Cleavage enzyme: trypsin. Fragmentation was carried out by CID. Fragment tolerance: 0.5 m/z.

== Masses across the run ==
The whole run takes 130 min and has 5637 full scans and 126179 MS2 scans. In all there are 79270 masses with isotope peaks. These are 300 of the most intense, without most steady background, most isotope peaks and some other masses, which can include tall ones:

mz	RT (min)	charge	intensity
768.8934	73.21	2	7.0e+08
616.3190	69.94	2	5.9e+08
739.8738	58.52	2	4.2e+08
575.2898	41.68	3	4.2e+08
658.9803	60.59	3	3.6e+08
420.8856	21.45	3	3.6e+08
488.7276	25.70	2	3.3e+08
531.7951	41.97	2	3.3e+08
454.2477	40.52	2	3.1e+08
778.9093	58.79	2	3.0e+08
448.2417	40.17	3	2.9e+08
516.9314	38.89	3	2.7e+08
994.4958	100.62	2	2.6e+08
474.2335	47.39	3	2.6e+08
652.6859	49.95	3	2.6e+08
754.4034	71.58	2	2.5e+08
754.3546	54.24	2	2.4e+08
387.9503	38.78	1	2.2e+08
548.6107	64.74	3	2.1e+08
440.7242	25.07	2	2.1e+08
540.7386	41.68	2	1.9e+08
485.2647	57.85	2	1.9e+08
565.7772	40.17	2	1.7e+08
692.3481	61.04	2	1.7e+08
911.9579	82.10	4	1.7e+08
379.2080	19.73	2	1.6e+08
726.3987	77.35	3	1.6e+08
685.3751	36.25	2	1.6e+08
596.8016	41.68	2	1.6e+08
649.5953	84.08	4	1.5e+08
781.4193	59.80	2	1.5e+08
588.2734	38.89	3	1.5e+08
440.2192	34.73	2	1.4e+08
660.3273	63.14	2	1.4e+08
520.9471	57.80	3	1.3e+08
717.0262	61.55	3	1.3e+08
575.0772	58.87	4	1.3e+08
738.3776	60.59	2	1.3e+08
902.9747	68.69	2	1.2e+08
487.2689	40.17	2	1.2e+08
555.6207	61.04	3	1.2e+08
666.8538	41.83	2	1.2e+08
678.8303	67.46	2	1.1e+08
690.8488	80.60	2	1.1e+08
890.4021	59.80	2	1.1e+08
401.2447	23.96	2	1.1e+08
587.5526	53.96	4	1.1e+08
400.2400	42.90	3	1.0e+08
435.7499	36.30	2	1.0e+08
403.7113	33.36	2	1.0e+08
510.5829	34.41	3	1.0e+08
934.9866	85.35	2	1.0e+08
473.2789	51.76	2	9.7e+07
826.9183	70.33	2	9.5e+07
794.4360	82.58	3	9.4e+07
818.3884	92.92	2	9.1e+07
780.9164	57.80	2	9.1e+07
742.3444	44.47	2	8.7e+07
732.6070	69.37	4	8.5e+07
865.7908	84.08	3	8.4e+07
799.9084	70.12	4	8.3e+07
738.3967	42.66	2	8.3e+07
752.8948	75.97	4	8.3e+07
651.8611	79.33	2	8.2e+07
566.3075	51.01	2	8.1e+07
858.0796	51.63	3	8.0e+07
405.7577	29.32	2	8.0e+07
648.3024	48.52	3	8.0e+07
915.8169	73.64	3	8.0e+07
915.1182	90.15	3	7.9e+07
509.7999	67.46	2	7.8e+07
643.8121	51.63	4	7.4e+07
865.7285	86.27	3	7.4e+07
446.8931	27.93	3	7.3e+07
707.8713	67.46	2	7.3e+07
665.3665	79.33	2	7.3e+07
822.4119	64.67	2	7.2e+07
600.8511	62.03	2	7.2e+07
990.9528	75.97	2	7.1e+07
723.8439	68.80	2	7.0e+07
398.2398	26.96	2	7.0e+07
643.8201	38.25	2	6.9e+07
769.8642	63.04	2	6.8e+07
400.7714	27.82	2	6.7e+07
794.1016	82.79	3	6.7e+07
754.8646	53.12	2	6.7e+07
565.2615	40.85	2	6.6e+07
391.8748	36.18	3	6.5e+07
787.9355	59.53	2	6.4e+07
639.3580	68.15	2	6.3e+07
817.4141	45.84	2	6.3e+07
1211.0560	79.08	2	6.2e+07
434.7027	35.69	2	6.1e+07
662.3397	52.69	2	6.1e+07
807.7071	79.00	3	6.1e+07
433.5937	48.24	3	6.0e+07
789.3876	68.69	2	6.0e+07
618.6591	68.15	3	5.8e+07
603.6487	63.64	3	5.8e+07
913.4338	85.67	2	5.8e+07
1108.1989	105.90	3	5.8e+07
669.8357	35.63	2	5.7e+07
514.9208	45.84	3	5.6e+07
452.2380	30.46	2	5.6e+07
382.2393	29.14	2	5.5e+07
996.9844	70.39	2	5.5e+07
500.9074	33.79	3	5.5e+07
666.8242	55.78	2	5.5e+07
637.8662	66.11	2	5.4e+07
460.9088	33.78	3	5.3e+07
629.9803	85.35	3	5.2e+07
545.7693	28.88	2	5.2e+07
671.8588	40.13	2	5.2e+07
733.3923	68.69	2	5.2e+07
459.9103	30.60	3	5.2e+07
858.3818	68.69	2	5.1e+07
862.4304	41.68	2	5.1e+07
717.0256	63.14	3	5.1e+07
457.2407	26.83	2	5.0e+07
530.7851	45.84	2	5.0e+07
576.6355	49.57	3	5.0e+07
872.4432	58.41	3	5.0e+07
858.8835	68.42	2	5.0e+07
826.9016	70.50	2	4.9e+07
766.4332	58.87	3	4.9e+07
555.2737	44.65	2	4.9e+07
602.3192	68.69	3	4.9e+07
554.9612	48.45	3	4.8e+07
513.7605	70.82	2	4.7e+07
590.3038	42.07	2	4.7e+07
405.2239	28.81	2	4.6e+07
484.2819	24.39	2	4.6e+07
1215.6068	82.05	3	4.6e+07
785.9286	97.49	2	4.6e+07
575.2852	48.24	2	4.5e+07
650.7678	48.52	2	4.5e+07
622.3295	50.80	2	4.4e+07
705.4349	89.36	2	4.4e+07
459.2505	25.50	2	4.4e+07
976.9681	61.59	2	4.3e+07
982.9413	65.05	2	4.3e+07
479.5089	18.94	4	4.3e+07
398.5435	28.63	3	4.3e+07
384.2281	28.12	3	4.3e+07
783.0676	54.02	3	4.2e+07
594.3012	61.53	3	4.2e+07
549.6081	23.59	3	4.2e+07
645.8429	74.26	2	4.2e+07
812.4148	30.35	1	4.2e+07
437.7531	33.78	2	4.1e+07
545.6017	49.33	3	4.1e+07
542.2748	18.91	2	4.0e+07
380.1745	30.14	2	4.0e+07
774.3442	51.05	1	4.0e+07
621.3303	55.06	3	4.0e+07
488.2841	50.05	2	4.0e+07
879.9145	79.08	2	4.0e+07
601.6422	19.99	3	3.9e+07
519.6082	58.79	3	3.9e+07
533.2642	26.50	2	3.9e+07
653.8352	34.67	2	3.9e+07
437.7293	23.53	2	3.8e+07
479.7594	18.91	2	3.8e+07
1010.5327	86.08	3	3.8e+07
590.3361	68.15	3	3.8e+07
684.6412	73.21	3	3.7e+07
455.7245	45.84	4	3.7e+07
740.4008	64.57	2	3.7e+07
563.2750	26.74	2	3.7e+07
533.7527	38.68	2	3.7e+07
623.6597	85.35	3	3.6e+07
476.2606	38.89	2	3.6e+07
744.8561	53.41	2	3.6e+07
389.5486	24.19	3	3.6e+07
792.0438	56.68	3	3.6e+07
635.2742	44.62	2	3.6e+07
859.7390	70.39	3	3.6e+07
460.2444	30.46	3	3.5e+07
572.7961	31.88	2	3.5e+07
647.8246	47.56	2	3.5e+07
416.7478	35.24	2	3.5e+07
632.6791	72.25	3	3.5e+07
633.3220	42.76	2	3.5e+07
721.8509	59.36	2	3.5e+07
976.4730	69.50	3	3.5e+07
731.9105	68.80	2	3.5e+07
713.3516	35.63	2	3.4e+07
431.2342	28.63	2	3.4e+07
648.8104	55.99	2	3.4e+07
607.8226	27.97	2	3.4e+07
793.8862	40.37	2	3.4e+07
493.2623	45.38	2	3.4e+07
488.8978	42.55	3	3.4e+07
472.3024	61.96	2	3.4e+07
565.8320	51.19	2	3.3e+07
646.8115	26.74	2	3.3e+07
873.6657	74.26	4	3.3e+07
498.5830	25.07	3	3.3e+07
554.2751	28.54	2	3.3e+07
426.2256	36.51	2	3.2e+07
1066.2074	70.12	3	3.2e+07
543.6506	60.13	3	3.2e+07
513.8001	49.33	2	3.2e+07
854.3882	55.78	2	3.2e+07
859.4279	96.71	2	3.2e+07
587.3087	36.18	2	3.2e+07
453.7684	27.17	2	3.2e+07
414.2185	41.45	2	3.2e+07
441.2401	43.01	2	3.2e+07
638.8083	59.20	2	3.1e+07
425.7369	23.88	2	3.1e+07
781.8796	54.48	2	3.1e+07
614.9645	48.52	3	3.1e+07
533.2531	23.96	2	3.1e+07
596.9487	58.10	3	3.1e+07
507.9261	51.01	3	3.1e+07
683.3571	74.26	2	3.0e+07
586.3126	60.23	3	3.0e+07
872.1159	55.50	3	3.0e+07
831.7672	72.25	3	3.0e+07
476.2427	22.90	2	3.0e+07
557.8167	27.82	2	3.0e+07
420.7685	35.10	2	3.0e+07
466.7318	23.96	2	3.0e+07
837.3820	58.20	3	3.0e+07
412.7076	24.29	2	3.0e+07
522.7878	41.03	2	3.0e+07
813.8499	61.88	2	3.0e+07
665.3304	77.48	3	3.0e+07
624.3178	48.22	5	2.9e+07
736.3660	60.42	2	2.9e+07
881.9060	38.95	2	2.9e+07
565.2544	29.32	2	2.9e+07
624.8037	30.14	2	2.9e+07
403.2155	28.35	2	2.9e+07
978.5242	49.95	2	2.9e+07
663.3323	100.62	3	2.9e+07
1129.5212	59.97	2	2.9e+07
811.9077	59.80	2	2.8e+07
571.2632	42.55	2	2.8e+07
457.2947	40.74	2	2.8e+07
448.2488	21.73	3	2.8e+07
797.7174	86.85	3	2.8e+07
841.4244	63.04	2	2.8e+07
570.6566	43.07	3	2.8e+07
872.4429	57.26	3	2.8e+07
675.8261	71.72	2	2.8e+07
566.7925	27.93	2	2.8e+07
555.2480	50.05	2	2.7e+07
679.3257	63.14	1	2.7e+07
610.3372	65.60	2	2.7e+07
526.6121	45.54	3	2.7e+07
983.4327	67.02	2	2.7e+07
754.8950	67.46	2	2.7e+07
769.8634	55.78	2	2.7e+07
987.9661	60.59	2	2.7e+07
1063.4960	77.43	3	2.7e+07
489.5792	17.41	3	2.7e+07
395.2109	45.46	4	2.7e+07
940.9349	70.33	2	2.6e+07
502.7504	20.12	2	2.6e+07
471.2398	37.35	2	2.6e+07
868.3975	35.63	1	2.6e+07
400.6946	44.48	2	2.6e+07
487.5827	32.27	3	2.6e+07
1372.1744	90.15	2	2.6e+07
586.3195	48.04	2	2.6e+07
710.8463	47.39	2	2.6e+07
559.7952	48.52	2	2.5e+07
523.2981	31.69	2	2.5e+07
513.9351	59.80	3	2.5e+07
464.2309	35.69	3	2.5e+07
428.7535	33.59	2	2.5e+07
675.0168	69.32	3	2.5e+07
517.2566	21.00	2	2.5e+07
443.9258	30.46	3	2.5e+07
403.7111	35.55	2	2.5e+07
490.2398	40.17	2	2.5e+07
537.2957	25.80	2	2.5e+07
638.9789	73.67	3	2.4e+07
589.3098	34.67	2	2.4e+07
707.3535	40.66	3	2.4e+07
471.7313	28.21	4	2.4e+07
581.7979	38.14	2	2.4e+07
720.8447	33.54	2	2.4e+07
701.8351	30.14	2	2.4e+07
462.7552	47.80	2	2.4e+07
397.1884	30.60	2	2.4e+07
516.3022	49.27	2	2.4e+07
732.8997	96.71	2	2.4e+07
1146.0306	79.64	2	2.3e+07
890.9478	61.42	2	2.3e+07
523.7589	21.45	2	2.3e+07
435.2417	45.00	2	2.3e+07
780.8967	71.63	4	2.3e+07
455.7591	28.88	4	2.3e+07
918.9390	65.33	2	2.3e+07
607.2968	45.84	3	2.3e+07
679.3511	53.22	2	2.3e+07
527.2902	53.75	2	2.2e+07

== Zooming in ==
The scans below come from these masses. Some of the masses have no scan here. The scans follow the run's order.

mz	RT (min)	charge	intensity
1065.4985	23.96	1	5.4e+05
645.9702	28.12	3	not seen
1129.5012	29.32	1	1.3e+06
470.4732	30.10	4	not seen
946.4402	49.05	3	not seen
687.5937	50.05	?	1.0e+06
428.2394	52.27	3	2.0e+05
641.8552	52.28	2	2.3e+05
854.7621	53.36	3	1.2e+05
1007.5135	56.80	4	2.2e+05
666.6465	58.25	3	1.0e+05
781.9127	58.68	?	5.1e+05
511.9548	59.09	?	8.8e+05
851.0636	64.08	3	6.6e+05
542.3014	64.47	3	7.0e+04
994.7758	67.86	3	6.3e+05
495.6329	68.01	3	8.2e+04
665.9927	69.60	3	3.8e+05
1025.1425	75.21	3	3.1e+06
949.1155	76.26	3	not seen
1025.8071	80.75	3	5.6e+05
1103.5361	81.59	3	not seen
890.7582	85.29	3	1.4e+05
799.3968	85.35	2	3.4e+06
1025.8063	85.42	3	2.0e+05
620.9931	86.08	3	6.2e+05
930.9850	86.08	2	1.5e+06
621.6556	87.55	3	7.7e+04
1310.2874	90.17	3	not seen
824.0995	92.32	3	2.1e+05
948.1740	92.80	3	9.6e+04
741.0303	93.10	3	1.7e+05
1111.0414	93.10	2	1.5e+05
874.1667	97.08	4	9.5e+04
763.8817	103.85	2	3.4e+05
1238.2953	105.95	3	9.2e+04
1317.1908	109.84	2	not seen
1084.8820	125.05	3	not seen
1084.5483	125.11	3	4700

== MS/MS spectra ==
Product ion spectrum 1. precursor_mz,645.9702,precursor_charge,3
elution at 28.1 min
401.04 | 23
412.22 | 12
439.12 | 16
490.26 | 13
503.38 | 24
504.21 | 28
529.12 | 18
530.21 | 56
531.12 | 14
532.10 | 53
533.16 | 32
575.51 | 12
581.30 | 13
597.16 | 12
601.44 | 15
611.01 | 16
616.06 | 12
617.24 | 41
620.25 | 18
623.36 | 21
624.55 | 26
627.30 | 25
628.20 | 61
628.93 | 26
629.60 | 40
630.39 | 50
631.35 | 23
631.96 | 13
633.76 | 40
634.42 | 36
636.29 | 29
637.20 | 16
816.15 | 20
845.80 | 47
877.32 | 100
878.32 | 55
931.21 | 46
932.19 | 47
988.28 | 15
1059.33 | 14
Ion assignments:
504.21 → y4
617.24 → y5 +I
877.32 → y7 +PY
439.12 → y7++
503.38 → y8++ +K
401.04 → b3 +RED
816.15 → b7
931.21 → b8 +D
1059.33 → b9 +K
530.21 → b9++
845.80 → b14++
878.32 → y7 13C
Best match: REDC[Carbamidomethyl]SPADKPYIEEAR, probability 90%

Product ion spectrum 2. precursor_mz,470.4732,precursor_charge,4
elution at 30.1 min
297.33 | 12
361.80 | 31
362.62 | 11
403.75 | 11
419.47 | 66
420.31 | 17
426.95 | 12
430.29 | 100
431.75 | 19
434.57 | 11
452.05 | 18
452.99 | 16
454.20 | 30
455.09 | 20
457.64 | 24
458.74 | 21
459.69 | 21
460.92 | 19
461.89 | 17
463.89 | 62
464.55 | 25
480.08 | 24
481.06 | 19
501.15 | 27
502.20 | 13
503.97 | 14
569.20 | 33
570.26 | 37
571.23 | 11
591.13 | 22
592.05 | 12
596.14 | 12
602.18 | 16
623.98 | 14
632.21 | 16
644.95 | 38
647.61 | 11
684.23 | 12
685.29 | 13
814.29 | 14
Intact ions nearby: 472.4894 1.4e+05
Ion assignments: nothing assigned
Best match: none found

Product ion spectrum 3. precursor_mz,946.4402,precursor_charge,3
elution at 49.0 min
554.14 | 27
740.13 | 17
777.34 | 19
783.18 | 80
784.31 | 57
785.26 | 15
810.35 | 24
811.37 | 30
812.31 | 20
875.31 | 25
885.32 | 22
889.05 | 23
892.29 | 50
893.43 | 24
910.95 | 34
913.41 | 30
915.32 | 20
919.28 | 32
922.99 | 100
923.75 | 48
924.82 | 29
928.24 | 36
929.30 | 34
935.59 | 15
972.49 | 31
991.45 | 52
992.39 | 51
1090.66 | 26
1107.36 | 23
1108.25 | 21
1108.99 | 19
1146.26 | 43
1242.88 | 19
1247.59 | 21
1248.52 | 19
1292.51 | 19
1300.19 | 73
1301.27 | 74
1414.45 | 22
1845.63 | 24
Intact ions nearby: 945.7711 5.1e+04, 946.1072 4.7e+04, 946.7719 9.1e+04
Ion assignments:
554.14 → y5
740.13 → y7 +SV
811.37 → y8 +A
1301.27 → y26++
892.29 → b8
991.45 → b9 +V
875.31 → y18++ or b8-NH3
915.32 → y19-NH3++ or y19-H2O++
1292.51 → y26-NH3++ or y26-H2O++
812.31 → y8 13C
893.43 → b8 13C
Best match: HVNGQDQIVPGLYACGEAACASVHGANR, probability 90%

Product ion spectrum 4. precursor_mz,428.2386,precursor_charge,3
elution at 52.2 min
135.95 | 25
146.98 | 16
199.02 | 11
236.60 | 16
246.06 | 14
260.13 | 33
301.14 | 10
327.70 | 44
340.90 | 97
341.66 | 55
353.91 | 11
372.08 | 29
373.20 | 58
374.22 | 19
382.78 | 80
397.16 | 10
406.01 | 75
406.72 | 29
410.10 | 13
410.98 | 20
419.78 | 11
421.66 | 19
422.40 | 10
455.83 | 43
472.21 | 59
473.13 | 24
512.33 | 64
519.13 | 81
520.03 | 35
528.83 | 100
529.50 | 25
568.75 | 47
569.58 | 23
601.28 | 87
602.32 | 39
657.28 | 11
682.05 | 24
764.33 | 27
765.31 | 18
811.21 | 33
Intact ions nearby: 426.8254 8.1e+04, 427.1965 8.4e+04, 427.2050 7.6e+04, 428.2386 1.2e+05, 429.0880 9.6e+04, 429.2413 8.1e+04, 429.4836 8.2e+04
Ion assignments:
146.98 → y1 +K
373.20 → y3 +IL
472.21 → y4 +V
236.60 → y4++
601.28 → y5 +E
301.14 → y5++
764.33 → y6 +Y
382.78 → y6++
372.08 → b4
519.13 → b5 +F
811.21 → b7 +YE
406.01 → b7++
455.83 → b8++ +V
512.33 → b9++ +I
568.75 → b10++ +L
397.16 → b7-H2O++
260.13 → y2 or b5++
422.40 → parent-H2O+++
135.95 → imm(Y)
374.22 → y3 13C
473.13 → y4 13C
520.03 → b5 13C
602.32 → y5 13C
Best match: KDAGFYEVILK, probability 99%

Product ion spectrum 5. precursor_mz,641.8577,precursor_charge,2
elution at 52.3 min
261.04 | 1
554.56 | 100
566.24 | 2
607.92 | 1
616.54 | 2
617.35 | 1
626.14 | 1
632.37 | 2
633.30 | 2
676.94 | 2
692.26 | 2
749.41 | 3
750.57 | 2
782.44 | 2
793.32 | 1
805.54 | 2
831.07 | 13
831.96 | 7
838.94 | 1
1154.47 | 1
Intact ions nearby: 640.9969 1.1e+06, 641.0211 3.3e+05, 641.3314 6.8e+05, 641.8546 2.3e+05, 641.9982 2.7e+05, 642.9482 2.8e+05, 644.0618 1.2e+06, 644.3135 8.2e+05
Ion assignments: nothing assigned
Best match: none found

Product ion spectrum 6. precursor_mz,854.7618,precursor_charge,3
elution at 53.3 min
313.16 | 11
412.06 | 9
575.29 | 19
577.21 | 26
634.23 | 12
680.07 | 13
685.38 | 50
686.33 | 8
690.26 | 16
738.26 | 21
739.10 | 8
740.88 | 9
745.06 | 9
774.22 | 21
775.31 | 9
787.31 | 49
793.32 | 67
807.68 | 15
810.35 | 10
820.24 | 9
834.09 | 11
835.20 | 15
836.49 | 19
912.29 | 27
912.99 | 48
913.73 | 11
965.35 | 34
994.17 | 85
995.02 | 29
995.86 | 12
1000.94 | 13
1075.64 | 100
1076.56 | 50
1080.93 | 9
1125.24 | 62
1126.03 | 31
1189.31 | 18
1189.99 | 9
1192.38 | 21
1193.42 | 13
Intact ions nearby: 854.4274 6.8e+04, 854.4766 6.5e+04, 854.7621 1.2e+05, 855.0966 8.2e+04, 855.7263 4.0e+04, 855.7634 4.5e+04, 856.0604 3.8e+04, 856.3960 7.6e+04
Ion assignments:
685.38 → y13++
912.29 → y17++
994.17 → y18++ +Y
1075.64 → y19++ +Y
1125.24 → y20++ +V
1189.31 → y21++ +Q
793.32 → y21+++
313.16 → b3 +AIQ
412.06 → b4 +V
575.29 → b5 +Y
738.26 → b6 +Y
1192.38 → b10
835.20 → b15++ or b7-NH3
739.10 → b6 13C
1193.42 → b10 13C
Best match: AIQVYYNPDQPPKPGMIDSATQK via the M+1 peak, probability 90%

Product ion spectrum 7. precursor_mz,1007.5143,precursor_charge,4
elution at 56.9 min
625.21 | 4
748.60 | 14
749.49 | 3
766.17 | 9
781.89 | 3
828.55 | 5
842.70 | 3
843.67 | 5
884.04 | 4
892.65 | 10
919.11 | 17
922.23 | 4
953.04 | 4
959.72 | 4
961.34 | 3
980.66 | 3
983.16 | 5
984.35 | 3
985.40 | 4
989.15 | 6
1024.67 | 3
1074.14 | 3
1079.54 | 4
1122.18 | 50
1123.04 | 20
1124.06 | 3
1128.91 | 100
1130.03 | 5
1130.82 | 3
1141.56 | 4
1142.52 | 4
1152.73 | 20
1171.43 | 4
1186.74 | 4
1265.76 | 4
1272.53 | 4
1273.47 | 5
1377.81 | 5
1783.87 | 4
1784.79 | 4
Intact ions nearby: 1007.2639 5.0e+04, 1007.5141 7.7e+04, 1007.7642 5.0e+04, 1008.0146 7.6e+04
Ion assignments:
1122.18 → y19++
748.60 → y19+++
1377.81 → y24++
919.11 → y24+++
1128.91 → y30+++
1152.73 → y31+++ +A
1272.53 → b12
1783.87 → b17
892.65 → b17++
1141.56 → b11-H2O
980.66 → b19-H2O++
1784.79 → b17 13C
Best match: LTDELAPPKPPLPEGEVPPPRPPPPEEKDEEFPEQK via the M+1 peak, probability 90%

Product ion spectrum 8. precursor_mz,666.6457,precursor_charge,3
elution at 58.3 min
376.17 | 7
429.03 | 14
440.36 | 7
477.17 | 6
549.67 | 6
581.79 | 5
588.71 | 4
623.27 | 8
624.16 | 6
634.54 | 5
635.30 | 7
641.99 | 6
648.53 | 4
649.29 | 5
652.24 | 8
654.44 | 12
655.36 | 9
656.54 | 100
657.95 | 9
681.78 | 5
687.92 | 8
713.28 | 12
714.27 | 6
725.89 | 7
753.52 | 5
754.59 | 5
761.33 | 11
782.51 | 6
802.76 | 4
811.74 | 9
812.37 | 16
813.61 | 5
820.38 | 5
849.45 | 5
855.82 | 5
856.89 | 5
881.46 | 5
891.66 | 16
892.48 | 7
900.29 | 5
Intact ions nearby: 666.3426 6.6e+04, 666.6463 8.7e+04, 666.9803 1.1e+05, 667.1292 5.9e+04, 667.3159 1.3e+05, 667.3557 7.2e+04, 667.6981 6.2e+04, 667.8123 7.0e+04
Ion assignments:
376.17 → y3 +TQK
477.17 → y4 +T
900.29 → y7 +FEF
429.03 → b8++
549.67 → b10++ +EI
623.27 → b11++ +F
687.92 → b12++ +E
761.33 → b13++ +F
811.74 → b14++ +T
Best match: HFNPGESSEIFEFTTQK, probability 90%

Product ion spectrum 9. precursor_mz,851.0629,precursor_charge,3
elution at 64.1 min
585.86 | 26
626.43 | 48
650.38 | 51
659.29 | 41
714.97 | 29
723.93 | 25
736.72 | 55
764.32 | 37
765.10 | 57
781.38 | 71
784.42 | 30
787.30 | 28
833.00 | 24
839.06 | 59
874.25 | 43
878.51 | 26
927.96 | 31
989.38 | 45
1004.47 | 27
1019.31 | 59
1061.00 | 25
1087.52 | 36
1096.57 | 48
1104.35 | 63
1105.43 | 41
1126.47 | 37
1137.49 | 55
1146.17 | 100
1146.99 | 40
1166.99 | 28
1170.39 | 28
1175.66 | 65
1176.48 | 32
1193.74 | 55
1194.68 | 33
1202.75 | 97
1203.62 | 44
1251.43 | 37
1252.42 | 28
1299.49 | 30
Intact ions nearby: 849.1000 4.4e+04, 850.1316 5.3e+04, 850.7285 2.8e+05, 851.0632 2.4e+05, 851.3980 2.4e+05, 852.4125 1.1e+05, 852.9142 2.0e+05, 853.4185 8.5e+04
Ion assignments:
659.29 → y6
787.30 → y7 +Q
874.25 → y8 +S
989.38 → y9 +D
1104.35 → y10 +D
1251.43 → y11 +F
626.43 → y11++
1126.47 → y20++
1175.66 → y21++ +V
1170.39 → b11
585.86 → b11++
1299.49 → b12 +E
650.38 → b12++
723.93 → b13++ +F
781.38 → b14++ +D
839.06 → b15++ +D
1061.00 → b19++
1096.57 → b20++ +A
1146.17 → b21++ +V
1202.75 → b22++ +L
714.97 → b13-H2O++
1166.99 → y21-NH3++ or y21-H2O++
1105.43 → y10 13C
1252.42 → y11 13C
Best match: SIVNN[Deamidated]GHSFNVEFDDSQDNAVLK via the M+1 peak, probability 90%

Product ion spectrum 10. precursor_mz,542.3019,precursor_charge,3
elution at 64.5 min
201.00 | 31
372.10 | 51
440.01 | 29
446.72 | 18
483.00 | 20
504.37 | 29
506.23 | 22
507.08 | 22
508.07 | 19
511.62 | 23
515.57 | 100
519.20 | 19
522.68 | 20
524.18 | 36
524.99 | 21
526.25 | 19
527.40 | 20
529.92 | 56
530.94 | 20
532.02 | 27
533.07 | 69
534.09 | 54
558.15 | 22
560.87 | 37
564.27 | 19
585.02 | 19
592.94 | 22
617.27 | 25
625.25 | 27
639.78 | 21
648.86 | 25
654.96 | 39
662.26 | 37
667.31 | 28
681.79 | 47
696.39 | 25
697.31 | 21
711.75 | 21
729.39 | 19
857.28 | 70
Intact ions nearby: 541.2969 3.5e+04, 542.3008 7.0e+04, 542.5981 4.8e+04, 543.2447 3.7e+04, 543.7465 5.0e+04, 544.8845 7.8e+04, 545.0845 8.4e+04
Ion assignments:
617.27 → y5
446.72 → y7++ +FQ
560.87 → b10++
625.25 → b11++ +E
681.79 → b12++ +L
504.37 → y4 or b9++
Best match: HLEPALAFQLELSR via the M+1 peak, probability 45%

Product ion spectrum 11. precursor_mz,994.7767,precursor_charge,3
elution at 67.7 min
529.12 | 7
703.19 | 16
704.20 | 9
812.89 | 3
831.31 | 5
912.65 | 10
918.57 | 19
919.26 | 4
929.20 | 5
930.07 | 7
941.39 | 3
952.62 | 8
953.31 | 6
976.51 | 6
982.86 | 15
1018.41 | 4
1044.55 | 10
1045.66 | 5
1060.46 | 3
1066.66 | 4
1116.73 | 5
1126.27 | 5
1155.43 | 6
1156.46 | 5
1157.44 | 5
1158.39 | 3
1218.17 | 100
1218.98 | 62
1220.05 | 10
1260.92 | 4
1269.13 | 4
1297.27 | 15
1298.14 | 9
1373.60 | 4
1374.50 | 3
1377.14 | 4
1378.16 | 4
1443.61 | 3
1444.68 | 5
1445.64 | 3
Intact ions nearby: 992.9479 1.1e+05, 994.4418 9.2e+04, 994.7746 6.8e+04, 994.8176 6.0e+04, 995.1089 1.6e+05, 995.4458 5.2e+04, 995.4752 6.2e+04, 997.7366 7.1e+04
Ion assignments:
952.62 → y17++
1044.55 → y19++ +LA
1126.27 → y20++ +Y
1218.17 → y22++ +PS
1297.27 → y24++ +GT
1377.14 → y25++ +C[Carbamidomethyl]
918.57 → y25+++
912.65 → y25-H2O+++
529.12 → b5-H2O
1060.46 → b10-H2O
703.19 → a7
Best match: EVC[Carbamidomethyl]GTPSYLAPEIIQC[Carbamidomethyl]SMDDGHPGYGK via the M+1 peak, probability 60%

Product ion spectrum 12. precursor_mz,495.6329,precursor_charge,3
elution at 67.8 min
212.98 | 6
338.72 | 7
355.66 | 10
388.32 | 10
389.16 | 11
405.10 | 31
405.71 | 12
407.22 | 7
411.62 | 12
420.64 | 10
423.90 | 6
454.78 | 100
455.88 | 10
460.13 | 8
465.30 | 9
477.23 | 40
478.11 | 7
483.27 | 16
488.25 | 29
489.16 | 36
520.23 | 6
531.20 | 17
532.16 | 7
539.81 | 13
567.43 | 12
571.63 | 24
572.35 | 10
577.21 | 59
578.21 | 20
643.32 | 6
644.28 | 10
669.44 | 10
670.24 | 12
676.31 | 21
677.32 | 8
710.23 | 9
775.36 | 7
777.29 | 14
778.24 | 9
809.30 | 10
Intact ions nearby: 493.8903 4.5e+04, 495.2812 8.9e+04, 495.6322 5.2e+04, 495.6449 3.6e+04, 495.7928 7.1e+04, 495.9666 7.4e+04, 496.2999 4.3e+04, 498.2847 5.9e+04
Ion assignments:
407.22 → y3 +FLK
520.23 → y4 +I
577.21 → y5 +G
676.31 → y6 +V
338.72 → y6++
775.36 → y7 +V
388.32 → y7++
423.90 → y8++ +A
710.23 → b7
355.66 → b7++
809.30 → b8 +V
405.10 → b8++
454.78 → b9++ +V
483.27 → b10++ +G
539.81 → b11++ +I
389.16 → y3-H2O
578.21 → y5 13C
677.32 → y6 13C
Best match: KQPDGIAVVGIFLK, probability 99%

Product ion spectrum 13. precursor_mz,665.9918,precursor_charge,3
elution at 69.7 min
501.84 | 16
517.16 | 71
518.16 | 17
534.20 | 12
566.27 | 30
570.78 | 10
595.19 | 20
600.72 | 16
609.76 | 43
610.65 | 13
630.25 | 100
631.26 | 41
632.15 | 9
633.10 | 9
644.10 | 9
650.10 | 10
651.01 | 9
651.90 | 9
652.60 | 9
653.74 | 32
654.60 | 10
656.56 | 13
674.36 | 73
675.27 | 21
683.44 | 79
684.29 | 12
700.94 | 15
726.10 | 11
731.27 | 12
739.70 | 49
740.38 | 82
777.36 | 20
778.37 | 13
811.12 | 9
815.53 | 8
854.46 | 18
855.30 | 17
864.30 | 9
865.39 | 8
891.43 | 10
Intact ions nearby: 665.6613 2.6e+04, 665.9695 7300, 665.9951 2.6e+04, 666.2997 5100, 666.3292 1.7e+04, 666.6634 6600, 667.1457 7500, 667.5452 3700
Ion assignments:
517.16 → y4
630.25 → y5 +I
777.36 → y6 +F
864.30 → y7 +S
570.78 → y9++ +FE
700.94 → y11++ +PY
595.19 → b5
501.84 → b8++ +PYF
566.27 → b9++ +E
609.76 → b10++ +S
683.44 → b11++ +F
739.70 → b12++ +I
854.46 → b14++ +NN[Deamidated]
518.16 → y4 13C
631.26 → y5 13C
778.37 → y6 13C
Best match: THNLEPYFESFINN[Deamidated]LR via the M+1 peak, probability 90%

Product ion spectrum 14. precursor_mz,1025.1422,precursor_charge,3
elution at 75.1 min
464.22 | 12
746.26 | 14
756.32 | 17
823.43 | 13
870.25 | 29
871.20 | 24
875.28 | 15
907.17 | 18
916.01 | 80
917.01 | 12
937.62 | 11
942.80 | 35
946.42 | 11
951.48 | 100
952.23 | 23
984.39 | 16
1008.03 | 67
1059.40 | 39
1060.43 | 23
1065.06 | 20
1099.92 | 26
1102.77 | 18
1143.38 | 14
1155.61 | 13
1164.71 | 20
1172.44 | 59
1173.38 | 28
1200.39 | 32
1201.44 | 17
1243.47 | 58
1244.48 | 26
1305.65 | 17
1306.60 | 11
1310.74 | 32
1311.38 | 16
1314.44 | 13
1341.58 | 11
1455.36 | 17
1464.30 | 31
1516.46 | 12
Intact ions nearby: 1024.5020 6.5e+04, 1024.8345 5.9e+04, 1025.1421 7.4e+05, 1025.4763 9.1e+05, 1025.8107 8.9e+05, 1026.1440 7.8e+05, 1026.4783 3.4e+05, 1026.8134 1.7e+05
Ion assignments:
464.22 → y4
756.32 → y6 +YE
870.25 → y7 +N
1143.38 → y9 +C[Carbamidomethyl]I
1200.39 → y10 +G
1314.44 → y11 +N
1516.46 → y13 +DS
823.43 → y14++ +E
916.01 → y16++ +GQ
951.48 → y17++ +A
1008.03 → y18++ +L
1099.92 → y20++ +AL
1164.71 → y21++ +E
746.26 → b6
875.28 → b7 +E
946.42 → b8 +A
1059.40 → b9 +L
1172.44 → b10 +L
1243.47 → b11 +A
937.62 → b17++
1102.77 → b20++ +GC[Carbamidomethyl]I
1305.65 → b23++ +NYE
1341.58 → b24++ +A
1464.30 → b26++ +FV
1060.43 → b9 13C
1173.38 → b10 13C
1201.44 → y10 13C
1244.48 → b11 13C
Best match: MKEEEVEALLAGQEDSNGC[Carbamidomethyl]INYEAFVK, probability 99%

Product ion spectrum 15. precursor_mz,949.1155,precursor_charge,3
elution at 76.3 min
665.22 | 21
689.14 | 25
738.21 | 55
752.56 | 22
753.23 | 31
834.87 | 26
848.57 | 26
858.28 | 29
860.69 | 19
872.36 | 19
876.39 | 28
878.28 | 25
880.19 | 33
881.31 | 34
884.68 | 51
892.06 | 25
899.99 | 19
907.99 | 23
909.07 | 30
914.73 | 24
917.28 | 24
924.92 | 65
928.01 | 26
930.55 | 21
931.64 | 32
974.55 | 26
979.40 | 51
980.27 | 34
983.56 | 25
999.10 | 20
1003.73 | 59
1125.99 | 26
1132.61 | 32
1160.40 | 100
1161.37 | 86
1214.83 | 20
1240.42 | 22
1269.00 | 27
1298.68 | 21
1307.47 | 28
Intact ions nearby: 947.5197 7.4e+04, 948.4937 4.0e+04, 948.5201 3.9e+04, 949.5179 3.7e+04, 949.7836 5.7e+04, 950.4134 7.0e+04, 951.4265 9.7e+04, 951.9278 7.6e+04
Ion assignments:
665.22 → y5
880.19 → y7 +TN
979.40 → y8 +V
860.69 → y16++
924.92 → y17++ +E
1132.61 → y20++ +TWK
884.68 → b16++
983.56 → b18++ +VV
980.27 → y8 13C
Best match: DSCYLTWKEPLDDGGSVVTNYVVER, probability 85%

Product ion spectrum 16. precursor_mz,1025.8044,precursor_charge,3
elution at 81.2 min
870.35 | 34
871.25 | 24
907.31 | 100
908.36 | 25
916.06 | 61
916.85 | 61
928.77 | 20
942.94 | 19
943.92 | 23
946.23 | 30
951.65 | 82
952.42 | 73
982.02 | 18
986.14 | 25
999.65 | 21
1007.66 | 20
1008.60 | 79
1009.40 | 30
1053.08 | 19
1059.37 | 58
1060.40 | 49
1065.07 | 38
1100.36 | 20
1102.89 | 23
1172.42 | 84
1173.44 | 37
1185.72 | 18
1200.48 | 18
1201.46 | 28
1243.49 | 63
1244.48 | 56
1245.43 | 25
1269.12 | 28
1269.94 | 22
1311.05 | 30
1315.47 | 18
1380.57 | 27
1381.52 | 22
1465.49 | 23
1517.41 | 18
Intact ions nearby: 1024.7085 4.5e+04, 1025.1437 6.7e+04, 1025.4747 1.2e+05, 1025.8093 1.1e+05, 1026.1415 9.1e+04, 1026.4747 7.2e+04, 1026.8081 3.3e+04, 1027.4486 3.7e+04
Ion assignments:
870.35 → y7
1200.48 → y10 +GC[Carbamidomethyl]I
1315.47 → y11 +N[Deamidated]
1517.41 → y13 +DS
916.85 → y16++ +GQE
951.65 → y17++ +A
1008.60 → y18++ +L
1065.07 → y19++ +L
1100.36 → y20++ +A
982.02 → y26+++
946.23 → b8
1059.37 → b9 +L
1172.42 → b10 +L
1243.49 → b11 +A
1102.89 → b20++
942.94 → y17-H2O++
928.77 → b17-H2O++
871.25 → y7 13C
1060.40 → b9 13C
1173.44 → b10 13C
1244.48 → b11 13C
Best match: MKEEEVEALLAGQEDSN[Deamidated]GC[Carbamidomethyl]INYEAFVK via the M+1 peak, probability 75% / MKEEEVEALLAGQEDSNGC[Carbamidomethyl]IN[Deamidated]YEAFVK via the M+1 peak, probability 5%

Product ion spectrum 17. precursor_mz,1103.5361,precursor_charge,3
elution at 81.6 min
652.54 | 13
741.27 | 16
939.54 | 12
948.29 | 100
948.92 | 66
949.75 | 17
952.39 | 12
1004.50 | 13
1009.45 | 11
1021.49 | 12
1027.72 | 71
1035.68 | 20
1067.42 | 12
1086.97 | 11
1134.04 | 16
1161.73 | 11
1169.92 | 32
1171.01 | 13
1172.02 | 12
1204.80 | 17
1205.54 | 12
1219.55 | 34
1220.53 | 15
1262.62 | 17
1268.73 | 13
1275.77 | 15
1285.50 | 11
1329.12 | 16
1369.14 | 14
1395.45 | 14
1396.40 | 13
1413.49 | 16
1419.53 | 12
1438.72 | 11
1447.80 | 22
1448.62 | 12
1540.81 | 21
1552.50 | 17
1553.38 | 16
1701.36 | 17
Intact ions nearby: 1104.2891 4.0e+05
Ion assignments:
741.27 → y6
948.29 → y17++
1169.92 → y20++ +EWQ
1219.55 → y21++ +V
1369.14 → y24++ +NAL
1419.53 → y25++ +T
1447.80 → y26++ +G
1540.81 → y27++ +W
1027.72 → y27+++
1285.50 → b11
1413.49 → b12 +Q
1067.42 → y9-NH3
939.54 → y17-H2O++
1438.72 → y26-H2O++
952.39 → b9-H2O
1395.45 → b12-H2O
1396.40 → b12-H2O 13C
Best match: EVWGTNALVEWQPPKDDGN[Deamidated]SEITGYFVQK, probability 45% / EVWGTNALVEWQPPKDDGNSEITGYFVQK via the M+1 peak, probability 25% / EVWGTNALVEWQPPKDDGNSEITGYFVQ[Deamidated]K, probability 15%

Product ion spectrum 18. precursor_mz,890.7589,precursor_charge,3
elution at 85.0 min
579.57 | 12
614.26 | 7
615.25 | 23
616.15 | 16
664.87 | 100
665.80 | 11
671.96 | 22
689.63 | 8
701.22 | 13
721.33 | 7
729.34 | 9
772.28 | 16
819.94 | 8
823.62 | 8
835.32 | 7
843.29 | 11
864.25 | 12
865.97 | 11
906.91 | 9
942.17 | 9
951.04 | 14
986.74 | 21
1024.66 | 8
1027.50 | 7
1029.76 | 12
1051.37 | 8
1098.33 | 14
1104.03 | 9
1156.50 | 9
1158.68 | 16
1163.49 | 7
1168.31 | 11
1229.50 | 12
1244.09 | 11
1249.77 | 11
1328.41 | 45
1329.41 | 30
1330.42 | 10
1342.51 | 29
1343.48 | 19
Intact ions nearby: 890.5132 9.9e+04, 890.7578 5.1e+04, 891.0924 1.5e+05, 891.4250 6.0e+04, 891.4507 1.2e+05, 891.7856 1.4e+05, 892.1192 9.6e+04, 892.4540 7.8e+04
Ion assignments:
1328.41 → y12
664.87 → y12++
721.33 → y13++ +L
1229.50 → b12
615.25 → b12++
1342.51 → b13 +L
671.96 → b13++
1329.41 → y12 13C
1343.48 → b13 13C
Best match: IAMPC[Carbamidomethyl]LC[Carbamidomethyl]AIAGALPPDYVDASYSSK, probability 60%

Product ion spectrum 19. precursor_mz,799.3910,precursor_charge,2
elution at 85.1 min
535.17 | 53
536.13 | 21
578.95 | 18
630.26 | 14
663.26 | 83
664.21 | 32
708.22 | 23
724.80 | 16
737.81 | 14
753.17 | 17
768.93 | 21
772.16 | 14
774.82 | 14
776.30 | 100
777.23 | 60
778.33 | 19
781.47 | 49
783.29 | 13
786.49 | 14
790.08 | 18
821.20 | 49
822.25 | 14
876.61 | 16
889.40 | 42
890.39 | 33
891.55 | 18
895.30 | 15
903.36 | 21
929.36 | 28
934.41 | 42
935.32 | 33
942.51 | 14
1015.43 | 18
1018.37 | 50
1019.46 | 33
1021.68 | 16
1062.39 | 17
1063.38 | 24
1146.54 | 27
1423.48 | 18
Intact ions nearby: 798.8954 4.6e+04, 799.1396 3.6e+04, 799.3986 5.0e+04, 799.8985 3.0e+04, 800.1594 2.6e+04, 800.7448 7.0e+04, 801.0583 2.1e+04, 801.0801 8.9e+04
Ion assignments:
535.17 → y4
663.26 → y5 +Q
776.30 → y6 +I
889.40 → y7 +I
1018.37 → y8 +E
1146.54 → y9 +Q
708.22 → b6
821.20 → b7 +I
934.41 → b8 +I
1062.39 → b9 +Q
630.26 → y10-H2O++
790.08 → parent-H2O++
536.13 → y4 13C
664.21 → y5 13C
777.23 → y6 13C
822.25 → b7 13C
1019.46 → y8 13C
Best match: FGDMQEIIQNFVR via the M+1 peak, probability 90%

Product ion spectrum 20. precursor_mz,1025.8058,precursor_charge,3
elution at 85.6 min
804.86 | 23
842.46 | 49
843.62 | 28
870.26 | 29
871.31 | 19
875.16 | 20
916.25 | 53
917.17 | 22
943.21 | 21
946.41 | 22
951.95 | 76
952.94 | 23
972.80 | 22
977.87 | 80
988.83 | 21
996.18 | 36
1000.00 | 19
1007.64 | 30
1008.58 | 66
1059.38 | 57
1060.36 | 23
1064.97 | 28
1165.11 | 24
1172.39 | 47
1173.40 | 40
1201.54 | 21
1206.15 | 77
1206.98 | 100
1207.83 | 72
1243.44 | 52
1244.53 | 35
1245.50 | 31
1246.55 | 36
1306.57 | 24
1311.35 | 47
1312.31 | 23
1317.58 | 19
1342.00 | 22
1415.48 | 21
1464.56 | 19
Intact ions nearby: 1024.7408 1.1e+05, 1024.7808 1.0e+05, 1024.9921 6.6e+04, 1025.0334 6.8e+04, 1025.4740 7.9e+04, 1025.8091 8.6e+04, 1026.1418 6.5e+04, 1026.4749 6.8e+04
Ion assignments:
1201.54 → y10
916.25 → y16++
951.95 → y17++ +A
1008.58 → y18++ +L
1064.97 → y19++ +L
1165.11 → y21++ +EA
875.16 → b7
946.41 → b8 +A
1059.38 → b9 +L
1172.39 → b10 +L
1243.44 → b11 +A
1342.00 → b24++
1415.48 → b25++ +F
1464.56 → b26++ +V
1060.36 → b9 13C
1173.40 → b10 13C
1244.53 → b11 13C
Best match: MKEEEVEALLAGQEDSNGC[Carbamidomethyl]IN[Deamidated]YEAFVK via the M+1 peak, probability 55% / MKEEEVEALLAGQEDSN[Deamidated]GC[Carbamidomethyl]INYEAFVK via the M+1 peak, probability 35%

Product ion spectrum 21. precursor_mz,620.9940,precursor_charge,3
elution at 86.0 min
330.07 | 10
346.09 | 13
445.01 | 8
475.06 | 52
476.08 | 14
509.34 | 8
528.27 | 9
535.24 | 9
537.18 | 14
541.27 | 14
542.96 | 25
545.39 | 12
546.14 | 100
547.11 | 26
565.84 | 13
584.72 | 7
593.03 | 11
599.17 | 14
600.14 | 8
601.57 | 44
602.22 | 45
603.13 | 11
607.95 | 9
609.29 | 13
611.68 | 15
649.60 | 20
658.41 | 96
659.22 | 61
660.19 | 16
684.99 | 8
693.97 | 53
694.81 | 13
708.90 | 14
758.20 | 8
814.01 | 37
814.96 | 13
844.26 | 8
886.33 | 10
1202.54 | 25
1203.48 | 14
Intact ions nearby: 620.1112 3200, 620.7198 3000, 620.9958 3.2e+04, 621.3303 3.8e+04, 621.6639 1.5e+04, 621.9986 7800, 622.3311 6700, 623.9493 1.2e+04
Ion assignments:
346.09 → y3 +NGR
475.06 → y4 +E
659.22 → y6 +LA
330.07 → y6++
886.33 → y8 +NL
509.34 → y9++ +M
565.84 → y10++ +L
708.90 → y13++ +TAN
814.01 → y15++ +PL
445.01 → b4
844.26 → b8
545.39 → b10++ +MN
1202.54 → b11 +L
602.22 → b11++
693.97 → b13++ +LA
758.20 → b14++ +E
599.17 → b6-H2O
684.99 → b13-H2O++
528.27 → b5-H2O or y5-H2O
546.14 → y5 or b5
658.41 → y12++ or b12++
476.08 → y4 13C
660.19 → y6 13C
1203.48 → b11 13C
Best match: FSPLTANLMNLLAENGR, probability 99%

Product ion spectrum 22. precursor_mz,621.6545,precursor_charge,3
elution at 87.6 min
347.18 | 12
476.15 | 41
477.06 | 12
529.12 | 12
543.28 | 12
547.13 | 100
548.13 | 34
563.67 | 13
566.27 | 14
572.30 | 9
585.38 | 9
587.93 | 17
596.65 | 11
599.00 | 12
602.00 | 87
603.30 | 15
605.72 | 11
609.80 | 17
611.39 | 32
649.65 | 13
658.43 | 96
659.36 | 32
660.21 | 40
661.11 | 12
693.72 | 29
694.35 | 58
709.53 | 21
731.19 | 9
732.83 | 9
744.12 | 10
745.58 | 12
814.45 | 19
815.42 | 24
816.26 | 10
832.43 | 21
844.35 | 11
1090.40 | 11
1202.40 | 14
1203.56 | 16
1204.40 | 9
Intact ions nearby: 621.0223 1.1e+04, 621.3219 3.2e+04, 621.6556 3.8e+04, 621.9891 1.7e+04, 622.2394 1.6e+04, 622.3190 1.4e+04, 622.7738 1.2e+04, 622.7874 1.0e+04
Ion assignments:
347.18 → y3 +N[Deamidated]GR
476.15 → y4 +E
547.13 → y5 +A
660.21 → y6 +L
566.27 → y10++
709.53 → y13++ +TAN
814.45 → y15++ +PL
731.19 → b7
1202.40 → b11
602.00 → b11++
658.43 → b12++ +L
694.35 → b13++ +A
529.12 → y5-H2O
844.35 → b8 or b16++
477.06 → y4 13C
548.13 → y5 13C
661.11 → y6 13C
Best match: FSPLTANLMNLLAEN[Deamidated]GR via the M+1 peak, probability 85%

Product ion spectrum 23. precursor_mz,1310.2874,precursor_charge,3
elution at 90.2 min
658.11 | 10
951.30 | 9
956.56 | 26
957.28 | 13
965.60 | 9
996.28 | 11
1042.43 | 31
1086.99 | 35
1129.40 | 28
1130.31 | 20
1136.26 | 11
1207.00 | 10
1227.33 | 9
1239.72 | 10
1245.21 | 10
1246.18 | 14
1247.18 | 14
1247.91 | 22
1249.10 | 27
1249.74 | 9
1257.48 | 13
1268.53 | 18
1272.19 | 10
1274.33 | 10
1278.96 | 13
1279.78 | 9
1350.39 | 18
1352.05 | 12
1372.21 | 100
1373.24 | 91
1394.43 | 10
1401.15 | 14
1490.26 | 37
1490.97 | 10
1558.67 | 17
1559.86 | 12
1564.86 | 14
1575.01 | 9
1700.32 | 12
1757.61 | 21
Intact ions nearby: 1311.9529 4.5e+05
Ion assignments:
1207.00 → y22++
1490.26 → y27++
1274.33 → b12
1257.48 → b12-NH3
Best match: NMNCIEMGGNPLENSGFEPGAFDGLKLNYLRISEAK, probability 55%

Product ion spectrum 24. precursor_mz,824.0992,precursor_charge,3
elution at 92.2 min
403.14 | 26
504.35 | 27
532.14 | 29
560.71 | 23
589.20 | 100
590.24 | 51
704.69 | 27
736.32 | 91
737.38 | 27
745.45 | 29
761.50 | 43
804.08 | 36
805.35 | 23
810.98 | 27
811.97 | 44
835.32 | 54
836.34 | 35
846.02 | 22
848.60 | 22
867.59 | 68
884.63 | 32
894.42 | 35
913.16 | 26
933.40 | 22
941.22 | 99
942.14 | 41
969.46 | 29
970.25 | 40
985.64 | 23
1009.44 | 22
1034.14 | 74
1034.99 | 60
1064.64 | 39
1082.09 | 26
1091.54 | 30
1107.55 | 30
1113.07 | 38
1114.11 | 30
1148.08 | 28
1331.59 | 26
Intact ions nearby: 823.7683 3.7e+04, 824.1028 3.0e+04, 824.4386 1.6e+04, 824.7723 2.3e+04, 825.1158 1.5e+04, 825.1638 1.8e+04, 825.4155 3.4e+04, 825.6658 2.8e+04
Ion assignments:
403.14 → y3 +IDR
532.14 → y4 +E
589.20 → y5 +G
736.32 → y6 +F
835.32 → y7 +V
894.42 → b9
504.35 → b10++ +I
560.71 → b11++ +I
761.50 → b15++
867.59 → b17++ +IV
941.22 → b18++ +F
969.46 → b19++ +G
1034.14 → b20++ +E
1148.08 → b22++ +ID
1331.59 → y12-H2O
805.35 → b8-H2O
590.24 → y5 13C
737.38 → y6 13C
836.34 → y7 13C
Best match: GHMLADVVAIIGTQDIVFGEIDR via the M+1 peak, probability 90%

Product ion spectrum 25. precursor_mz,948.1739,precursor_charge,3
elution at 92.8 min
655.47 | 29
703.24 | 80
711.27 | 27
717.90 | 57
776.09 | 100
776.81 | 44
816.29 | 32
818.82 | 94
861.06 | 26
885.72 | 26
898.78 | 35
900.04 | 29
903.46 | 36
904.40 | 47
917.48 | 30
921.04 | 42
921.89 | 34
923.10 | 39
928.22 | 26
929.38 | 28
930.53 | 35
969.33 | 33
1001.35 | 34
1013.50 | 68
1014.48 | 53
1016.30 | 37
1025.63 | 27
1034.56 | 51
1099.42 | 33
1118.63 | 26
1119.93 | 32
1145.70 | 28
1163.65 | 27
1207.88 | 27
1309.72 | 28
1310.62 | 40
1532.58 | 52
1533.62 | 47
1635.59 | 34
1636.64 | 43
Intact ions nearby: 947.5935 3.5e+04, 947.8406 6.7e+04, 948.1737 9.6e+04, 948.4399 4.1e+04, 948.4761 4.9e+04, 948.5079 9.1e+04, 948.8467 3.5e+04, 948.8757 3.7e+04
Ion assignments:
703.24 → y6
816.29 → y7 +I
929.38 → y8 +I
1099.42 → y10 +VA
1309.72 → y12 +PL
655.47 → y12++
776.09 → y15++ +AGI
1532.58 → b13
1013.50 → b18++
1533.62 → b13 13C
Best match: LLNQLQYC[Carbamidomethyl]EEAGIPLVAIIGEQELK via the M+1 peak, probability 35% / LLN[Deamidated]QLQYC[Carbamidomethyl]EEAGIPLVAIIGEQELK, probability 20% / LLNQLQ[Deamidated]YC[Carbamidomethyl]EEAGIPLVAIIGEQELK, probability 15% / LLNQ[Deamidated]LQYC[Carbamidomethyl]EEAGIPLVAIIGEQELK, probability 15%

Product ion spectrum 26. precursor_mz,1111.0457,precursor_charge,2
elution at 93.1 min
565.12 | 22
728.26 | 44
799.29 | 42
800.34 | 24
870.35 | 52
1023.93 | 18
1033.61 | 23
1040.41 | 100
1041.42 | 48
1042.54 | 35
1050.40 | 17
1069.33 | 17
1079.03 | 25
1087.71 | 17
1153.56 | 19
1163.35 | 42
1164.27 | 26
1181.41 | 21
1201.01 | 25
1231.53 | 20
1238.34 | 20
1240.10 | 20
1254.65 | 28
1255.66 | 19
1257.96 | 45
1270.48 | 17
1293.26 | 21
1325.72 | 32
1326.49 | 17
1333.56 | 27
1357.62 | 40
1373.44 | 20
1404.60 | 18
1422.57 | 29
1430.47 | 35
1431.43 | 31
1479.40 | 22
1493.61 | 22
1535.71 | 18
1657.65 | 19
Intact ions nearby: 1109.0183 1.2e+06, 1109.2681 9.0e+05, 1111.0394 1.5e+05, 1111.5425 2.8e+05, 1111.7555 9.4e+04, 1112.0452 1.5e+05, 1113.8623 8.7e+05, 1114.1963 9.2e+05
Ion assignments:
565.12 → y5
728.26 → y6 +Y
799.29 → y7 +A
870.35 → y8 +A
1040.41 → y10 +GL
1153.56 → y11 +L
1254.65 → y12 +T
1325.72 → y13 +A
1181.41 → b11
1238.34 → b12 +G
1422.57 → b14 +LA
1493.61 → b15 +A
1050.40 → b10-H2O
1163.35 → b11-H2O
1333.56 → b13-H2O
1404.60 → b14-H2O
800.34 → y7 13C
1041.42 → y10 13C
1164.27 → b11-H2O 13C
1255.66 → y12 13C
Best match: AAC[Carbamidomethyl]FLDSMATLGLAAYGYGIR, probability 90%

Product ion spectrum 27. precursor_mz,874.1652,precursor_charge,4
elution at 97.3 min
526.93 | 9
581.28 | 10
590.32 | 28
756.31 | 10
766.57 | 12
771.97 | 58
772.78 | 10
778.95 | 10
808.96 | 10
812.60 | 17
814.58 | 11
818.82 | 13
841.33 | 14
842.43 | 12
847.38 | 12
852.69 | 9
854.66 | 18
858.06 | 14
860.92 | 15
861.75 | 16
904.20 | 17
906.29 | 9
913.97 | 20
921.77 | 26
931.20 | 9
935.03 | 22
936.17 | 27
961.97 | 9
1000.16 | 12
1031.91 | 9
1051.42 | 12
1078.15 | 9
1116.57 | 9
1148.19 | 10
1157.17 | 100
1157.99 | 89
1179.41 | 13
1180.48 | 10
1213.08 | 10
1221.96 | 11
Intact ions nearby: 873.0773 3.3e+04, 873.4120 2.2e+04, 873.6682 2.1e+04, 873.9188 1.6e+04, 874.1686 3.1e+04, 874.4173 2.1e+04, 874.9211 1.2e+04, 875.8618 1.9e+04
Ion assignments:
1179.41 → y10
590.32 → y10++
1157.17 → y20++
771.97 → y20+++
1221.96 → y21++ +Q
906.29 → b20++
Best match: DAEAGGGGAAPVVQSHASFTIEFDDC[Carbamidomethyl]SPGKM[Oxidation]KIK, probability 90%

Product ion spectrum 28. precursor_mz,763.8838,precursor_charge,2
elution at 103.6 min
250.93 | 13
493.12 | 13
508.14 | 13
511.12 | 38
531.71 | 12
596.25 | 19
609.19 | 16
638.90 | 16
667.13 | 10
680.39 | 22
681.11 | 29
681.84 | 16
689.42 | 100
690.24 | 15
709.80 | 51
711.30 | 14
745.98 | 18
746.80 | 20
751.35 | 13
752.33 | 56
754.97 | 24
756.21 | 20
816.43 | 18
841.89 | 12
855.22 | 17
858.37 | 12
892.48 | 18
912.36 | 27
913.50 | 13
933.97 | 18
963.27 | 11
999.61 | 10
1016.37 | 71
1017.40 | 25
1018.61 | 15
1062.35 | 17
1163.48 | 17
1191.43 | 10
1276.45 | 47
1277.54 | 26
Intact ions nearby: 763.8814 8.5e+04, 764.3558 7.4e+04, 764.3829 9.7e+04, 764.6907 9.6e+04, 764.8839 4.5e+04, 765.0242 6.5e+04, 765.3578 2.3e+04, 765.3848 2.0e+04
Ion assignments:
250.93 → y2 +TM
511.12 → y4 +FL
711.30 → y6 +TV
858.37 → y7 +F
816.43 → b8
1016.37 → b10 +TV
1163.48 → b11 +F
1276.45 → b12 +L
493.12 → y4-H2O
754.97 → parent-H2O++
1017.40 → b10 13C
1277.54 → b12 13C
Best match: EASGPINFTVFLTM, probability 85%

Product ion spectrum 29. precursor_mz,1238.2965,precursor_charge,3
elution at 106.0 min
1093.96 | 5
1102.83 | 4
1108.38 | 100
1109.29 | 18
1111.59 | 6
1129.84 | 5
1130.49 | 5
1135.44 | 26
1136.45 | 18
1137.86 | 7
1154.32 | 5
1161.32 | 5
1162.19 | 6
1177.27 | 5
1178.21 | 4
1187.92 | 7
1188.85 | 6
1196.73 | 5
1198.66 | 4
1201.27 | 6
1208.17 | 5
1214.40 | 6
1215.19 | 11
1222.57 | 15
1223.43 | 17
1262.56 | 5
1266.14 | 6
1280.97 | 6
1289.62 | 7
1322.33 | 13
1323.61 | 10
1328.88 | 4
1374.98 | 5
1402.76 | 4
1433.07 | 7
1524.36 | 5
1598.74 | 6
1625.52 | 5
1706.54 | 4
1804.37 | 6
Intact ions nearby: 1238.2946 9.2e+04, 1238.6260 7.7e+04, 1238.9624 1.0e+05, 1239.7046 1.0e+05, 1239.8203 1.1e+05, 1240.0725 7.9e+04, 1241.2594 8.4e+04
Ion assignments:
1135.44 → y10
1222.57 → y11 +S
1196.73 → b22++
1289.62 → b24++ +VS
1524.36 → b29++
1625.52 → b31++ +TT
1136.45 → y10 13C
Best match: EIKDIVLTEAESVGSSAIFEC[Carbamidomethyl]LVSPSTAITTWMK, probability 60%

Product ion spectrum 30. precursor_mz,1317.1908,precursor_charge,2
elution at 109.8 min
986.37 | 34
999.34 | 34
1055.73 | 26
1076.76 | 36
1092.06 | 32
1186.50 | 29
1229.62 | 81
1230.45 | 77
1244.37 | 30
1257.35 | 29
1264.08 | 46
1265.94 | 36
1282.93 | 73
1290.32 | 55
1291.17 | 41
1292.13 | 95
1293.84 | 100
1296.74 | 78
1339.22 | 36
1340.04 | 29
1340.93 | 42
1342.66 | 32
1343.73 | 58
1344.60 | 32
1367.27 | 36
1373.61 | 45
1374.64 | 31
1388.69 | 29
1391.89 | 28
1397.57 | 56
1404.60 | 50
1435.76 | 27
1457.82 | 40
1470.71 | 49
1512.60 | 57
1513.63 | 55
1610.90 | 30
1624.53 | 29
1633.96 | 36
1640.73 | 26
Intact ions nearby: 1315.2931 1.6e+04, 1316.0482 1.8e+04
Ion assignments: nothing assigned
Best match: no confident match

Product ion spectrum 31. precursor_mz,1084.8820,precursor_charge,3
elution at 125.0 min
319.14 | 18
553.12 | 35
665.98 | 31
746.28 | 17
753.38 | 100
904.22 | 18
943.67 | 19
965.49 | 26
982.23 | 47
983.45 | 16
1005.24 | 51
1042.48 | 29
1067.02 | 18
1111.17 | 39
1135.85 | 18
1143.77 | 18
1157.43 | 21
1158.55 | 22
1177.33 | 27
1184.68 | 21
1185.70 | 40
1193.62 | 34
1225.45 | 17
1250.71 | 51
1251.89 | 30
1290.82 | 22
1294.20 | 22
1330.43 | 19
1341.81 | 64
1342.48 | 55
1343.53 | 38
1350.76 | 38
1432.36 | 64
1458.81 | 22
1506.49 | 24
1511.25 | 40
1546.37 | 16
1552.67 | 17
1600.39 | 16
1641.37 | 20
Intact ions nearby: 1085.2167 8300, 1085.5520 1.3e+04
Ion assignments:
319.14 → y3 +SGR
553.12 → y5 +YA
665.98 → y6 +L
753.38 → y7 +S
965.49 → y9 +VL
1005.24 → y19++
1135.85 → y21++ +FN
1185.70 → y22++ +T
1250.71 → y23++ +E
982.23 → b8
1342.48 → b11 +FNV
1641.37 → b14 +PAM
1143.77 → b20++
1193.62 → b21++ +V
1511.25 → b27++
1225.45 → b10-H2O
1184.68 → b21-H2O++
1177.33 → y22-H2O++ or y22-NH3++
1343.53 → b11 13C
Best match: MTQIMFETFNVPAMYVAIQAVLSLYASGR via the M+1 peak, probability 75% / MTQ[Deamidated]IMFETFNVPAMYVAIQAVLSLYASGR, probability 5%

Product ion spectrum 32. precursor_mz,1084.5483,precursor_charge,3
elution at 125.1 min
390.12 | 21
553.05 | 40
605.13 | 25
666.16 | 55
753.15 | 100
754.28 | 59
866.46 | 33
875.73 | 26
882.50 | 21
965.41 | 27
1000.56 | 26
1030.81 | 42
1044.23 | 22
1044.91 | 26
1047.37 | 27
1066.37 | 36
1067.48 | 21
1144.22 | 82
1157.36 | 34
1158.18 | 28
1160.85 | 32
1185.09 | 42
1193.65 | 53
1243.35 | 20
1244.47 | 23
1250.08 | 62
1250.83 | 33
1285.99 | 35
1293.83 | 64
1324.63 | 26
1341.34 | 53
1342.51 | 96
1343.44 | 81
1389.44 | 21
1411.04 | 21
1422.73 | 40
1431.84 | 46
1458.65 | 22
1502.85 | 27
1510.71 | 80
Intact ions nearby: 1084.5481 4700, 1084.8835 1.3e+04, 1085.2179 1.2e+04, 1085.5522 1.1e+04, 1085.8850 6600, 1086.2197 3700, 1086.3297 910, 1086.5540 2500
Ion assignments:
390.12 → y4
553.05 → y5 +Y
666.16 → y6 +L
753.15 → y7 +S
866.46 → y8 +L
965.41 → y9 +V
1389.44 → y25++
605.13 → b5
1243.35 → b10
1342.51 → b11 +V
1044.91 → b18++
1144.22 → b20++ +QA
1193.65 → b21++ +V
1250.08 → b22++ +L
1293.83 → b23++ +S
1431.84 → b25++ +LY
1341.34 → b24-H2O++
1422.73 → b25-H2O++
1324.63 → y24++ or b11-H2O
1458.65 → b26-H2O++ or b26-NH3++
754.28 → y7 13C
1343.44 → b11 13C
Best match: MTQIMFETFNVPAMYVAIQAVLSLYASGR, probability 90%

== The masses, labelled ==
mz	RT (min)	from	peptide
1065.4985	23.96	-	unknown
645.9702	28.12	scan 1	REDC[Carbamidomethyl]SPADKPYIEEAR
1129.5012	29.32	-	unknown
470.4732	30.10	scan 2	unknown
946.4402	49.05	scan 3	HVNGQDQIVPGLYACGEAACASVHGANR
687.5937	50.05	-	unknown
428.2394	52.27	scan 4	KDAGFYEVILK
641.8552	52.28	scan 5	unknown
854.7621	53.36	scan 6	AIQVYYNPDQPPKPGMIDSATQK via the M+1 peak
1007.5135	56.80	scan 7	LTDELAPPKPPLPEGEVPPPRPPPPEEKDEEFPEQK via the M+1 peak
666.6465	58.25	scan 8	HFNPGESSEIFEFTTQK
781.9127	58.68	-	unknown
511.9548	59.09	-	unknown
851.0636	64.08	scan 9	SIVNN[Deamidated]GHSFNVEFDDSQDNAVLK via the M+1 peak
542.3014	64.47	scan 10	HLEPALAFQLELSR via the M+1 peak (only a guess)
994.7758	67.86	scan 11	EVC[Carbamidomethyl]GTPSYLAPEIIQC[Carbamidomethyl]SMDDGHPGYGK via the M+1 peak (uncertain)
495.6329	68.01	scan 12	KQPDGIAVVGIFLK
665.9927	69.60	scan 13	THNLEPYFESFINN[Deamidated]LR via the M+1 peak
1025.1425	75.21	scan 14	MKEEEVEALLAGQEDSNGC[Carbamidomethyl]INYEAFVK
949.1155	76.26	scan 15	DSCYLTWKEPLDDGGSVVTNYVVER
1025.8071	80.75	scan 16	MKEEEVEALLAGQEDSN[Deamidated]GC[Carbamidomethyl]INYEAFVK via the M+1 peak (uncertain)
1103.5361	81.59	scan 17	EVWGTNALVEWQPPKDDGN[Deamidated]SEITGYFVQK (only a guess)
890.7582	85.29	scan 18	IAMPC[Carbamidomethyl]LC[Carbamidomethyl]AIAGALPPDYVDASYSSK (uncertain)
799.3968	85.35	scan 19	FGDMQEIIQNFVR via the M+1 peak
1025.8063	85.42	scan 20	MKEEEVEALLAGQEDSNGC[Carbamidomethyl]IN[Deamidated]YEAFVK via the M+1 peak (uncertain)
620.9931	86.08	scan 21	FSPLTANLMNLLAENGR
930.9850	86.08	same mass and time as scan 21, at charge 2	FSPLTANLMNLLAENGR
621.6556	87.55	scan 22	FSPLTANLMNLLAEN[Deamidated]GR via the M+1 peak
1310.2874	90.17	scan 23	NMNCIEMGGNPLENSGFEPGAFDGLKLNYLRISEAK (uncertain)
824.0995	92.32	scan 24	GHMLADVVAIIGTQDIVFGEIDR via the M+1 peak
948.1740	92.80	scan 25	LLNQLQYC[Carbamidomethyl]EEAGIPLVAIIGEQELK via the M+1 peak (modification uncertain)
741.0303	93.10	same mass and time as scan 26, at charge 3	AAC[Carbamidomethyl]FLDSMATLGLAAYGYGIR
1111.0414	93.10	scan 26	AAC[Carbamidomethyl]FLDSMATLGLAAYGYGIR
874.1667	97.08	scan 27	DAEAGGGGAAPVVQSHASFTIEFDDC[Carbamidomethyl]SPGKM[Oxidation]KIK
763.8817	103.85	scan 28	EASGPINFTVFLTM
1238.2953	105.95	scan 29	EIKDIVLTEAESVGSSAIFEC[Carbamidomethyl]LVSPSTAITTWMK (uncertain)
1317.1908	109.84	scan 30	unknown
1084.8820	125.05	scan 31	MTQIMFETFNVPAMYVAIQAVLSLYASGR via the M+1 peak (modification uncertain)
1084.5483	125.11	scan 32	MTQIMFETFNVPAMYVAIQAVLSLYASGR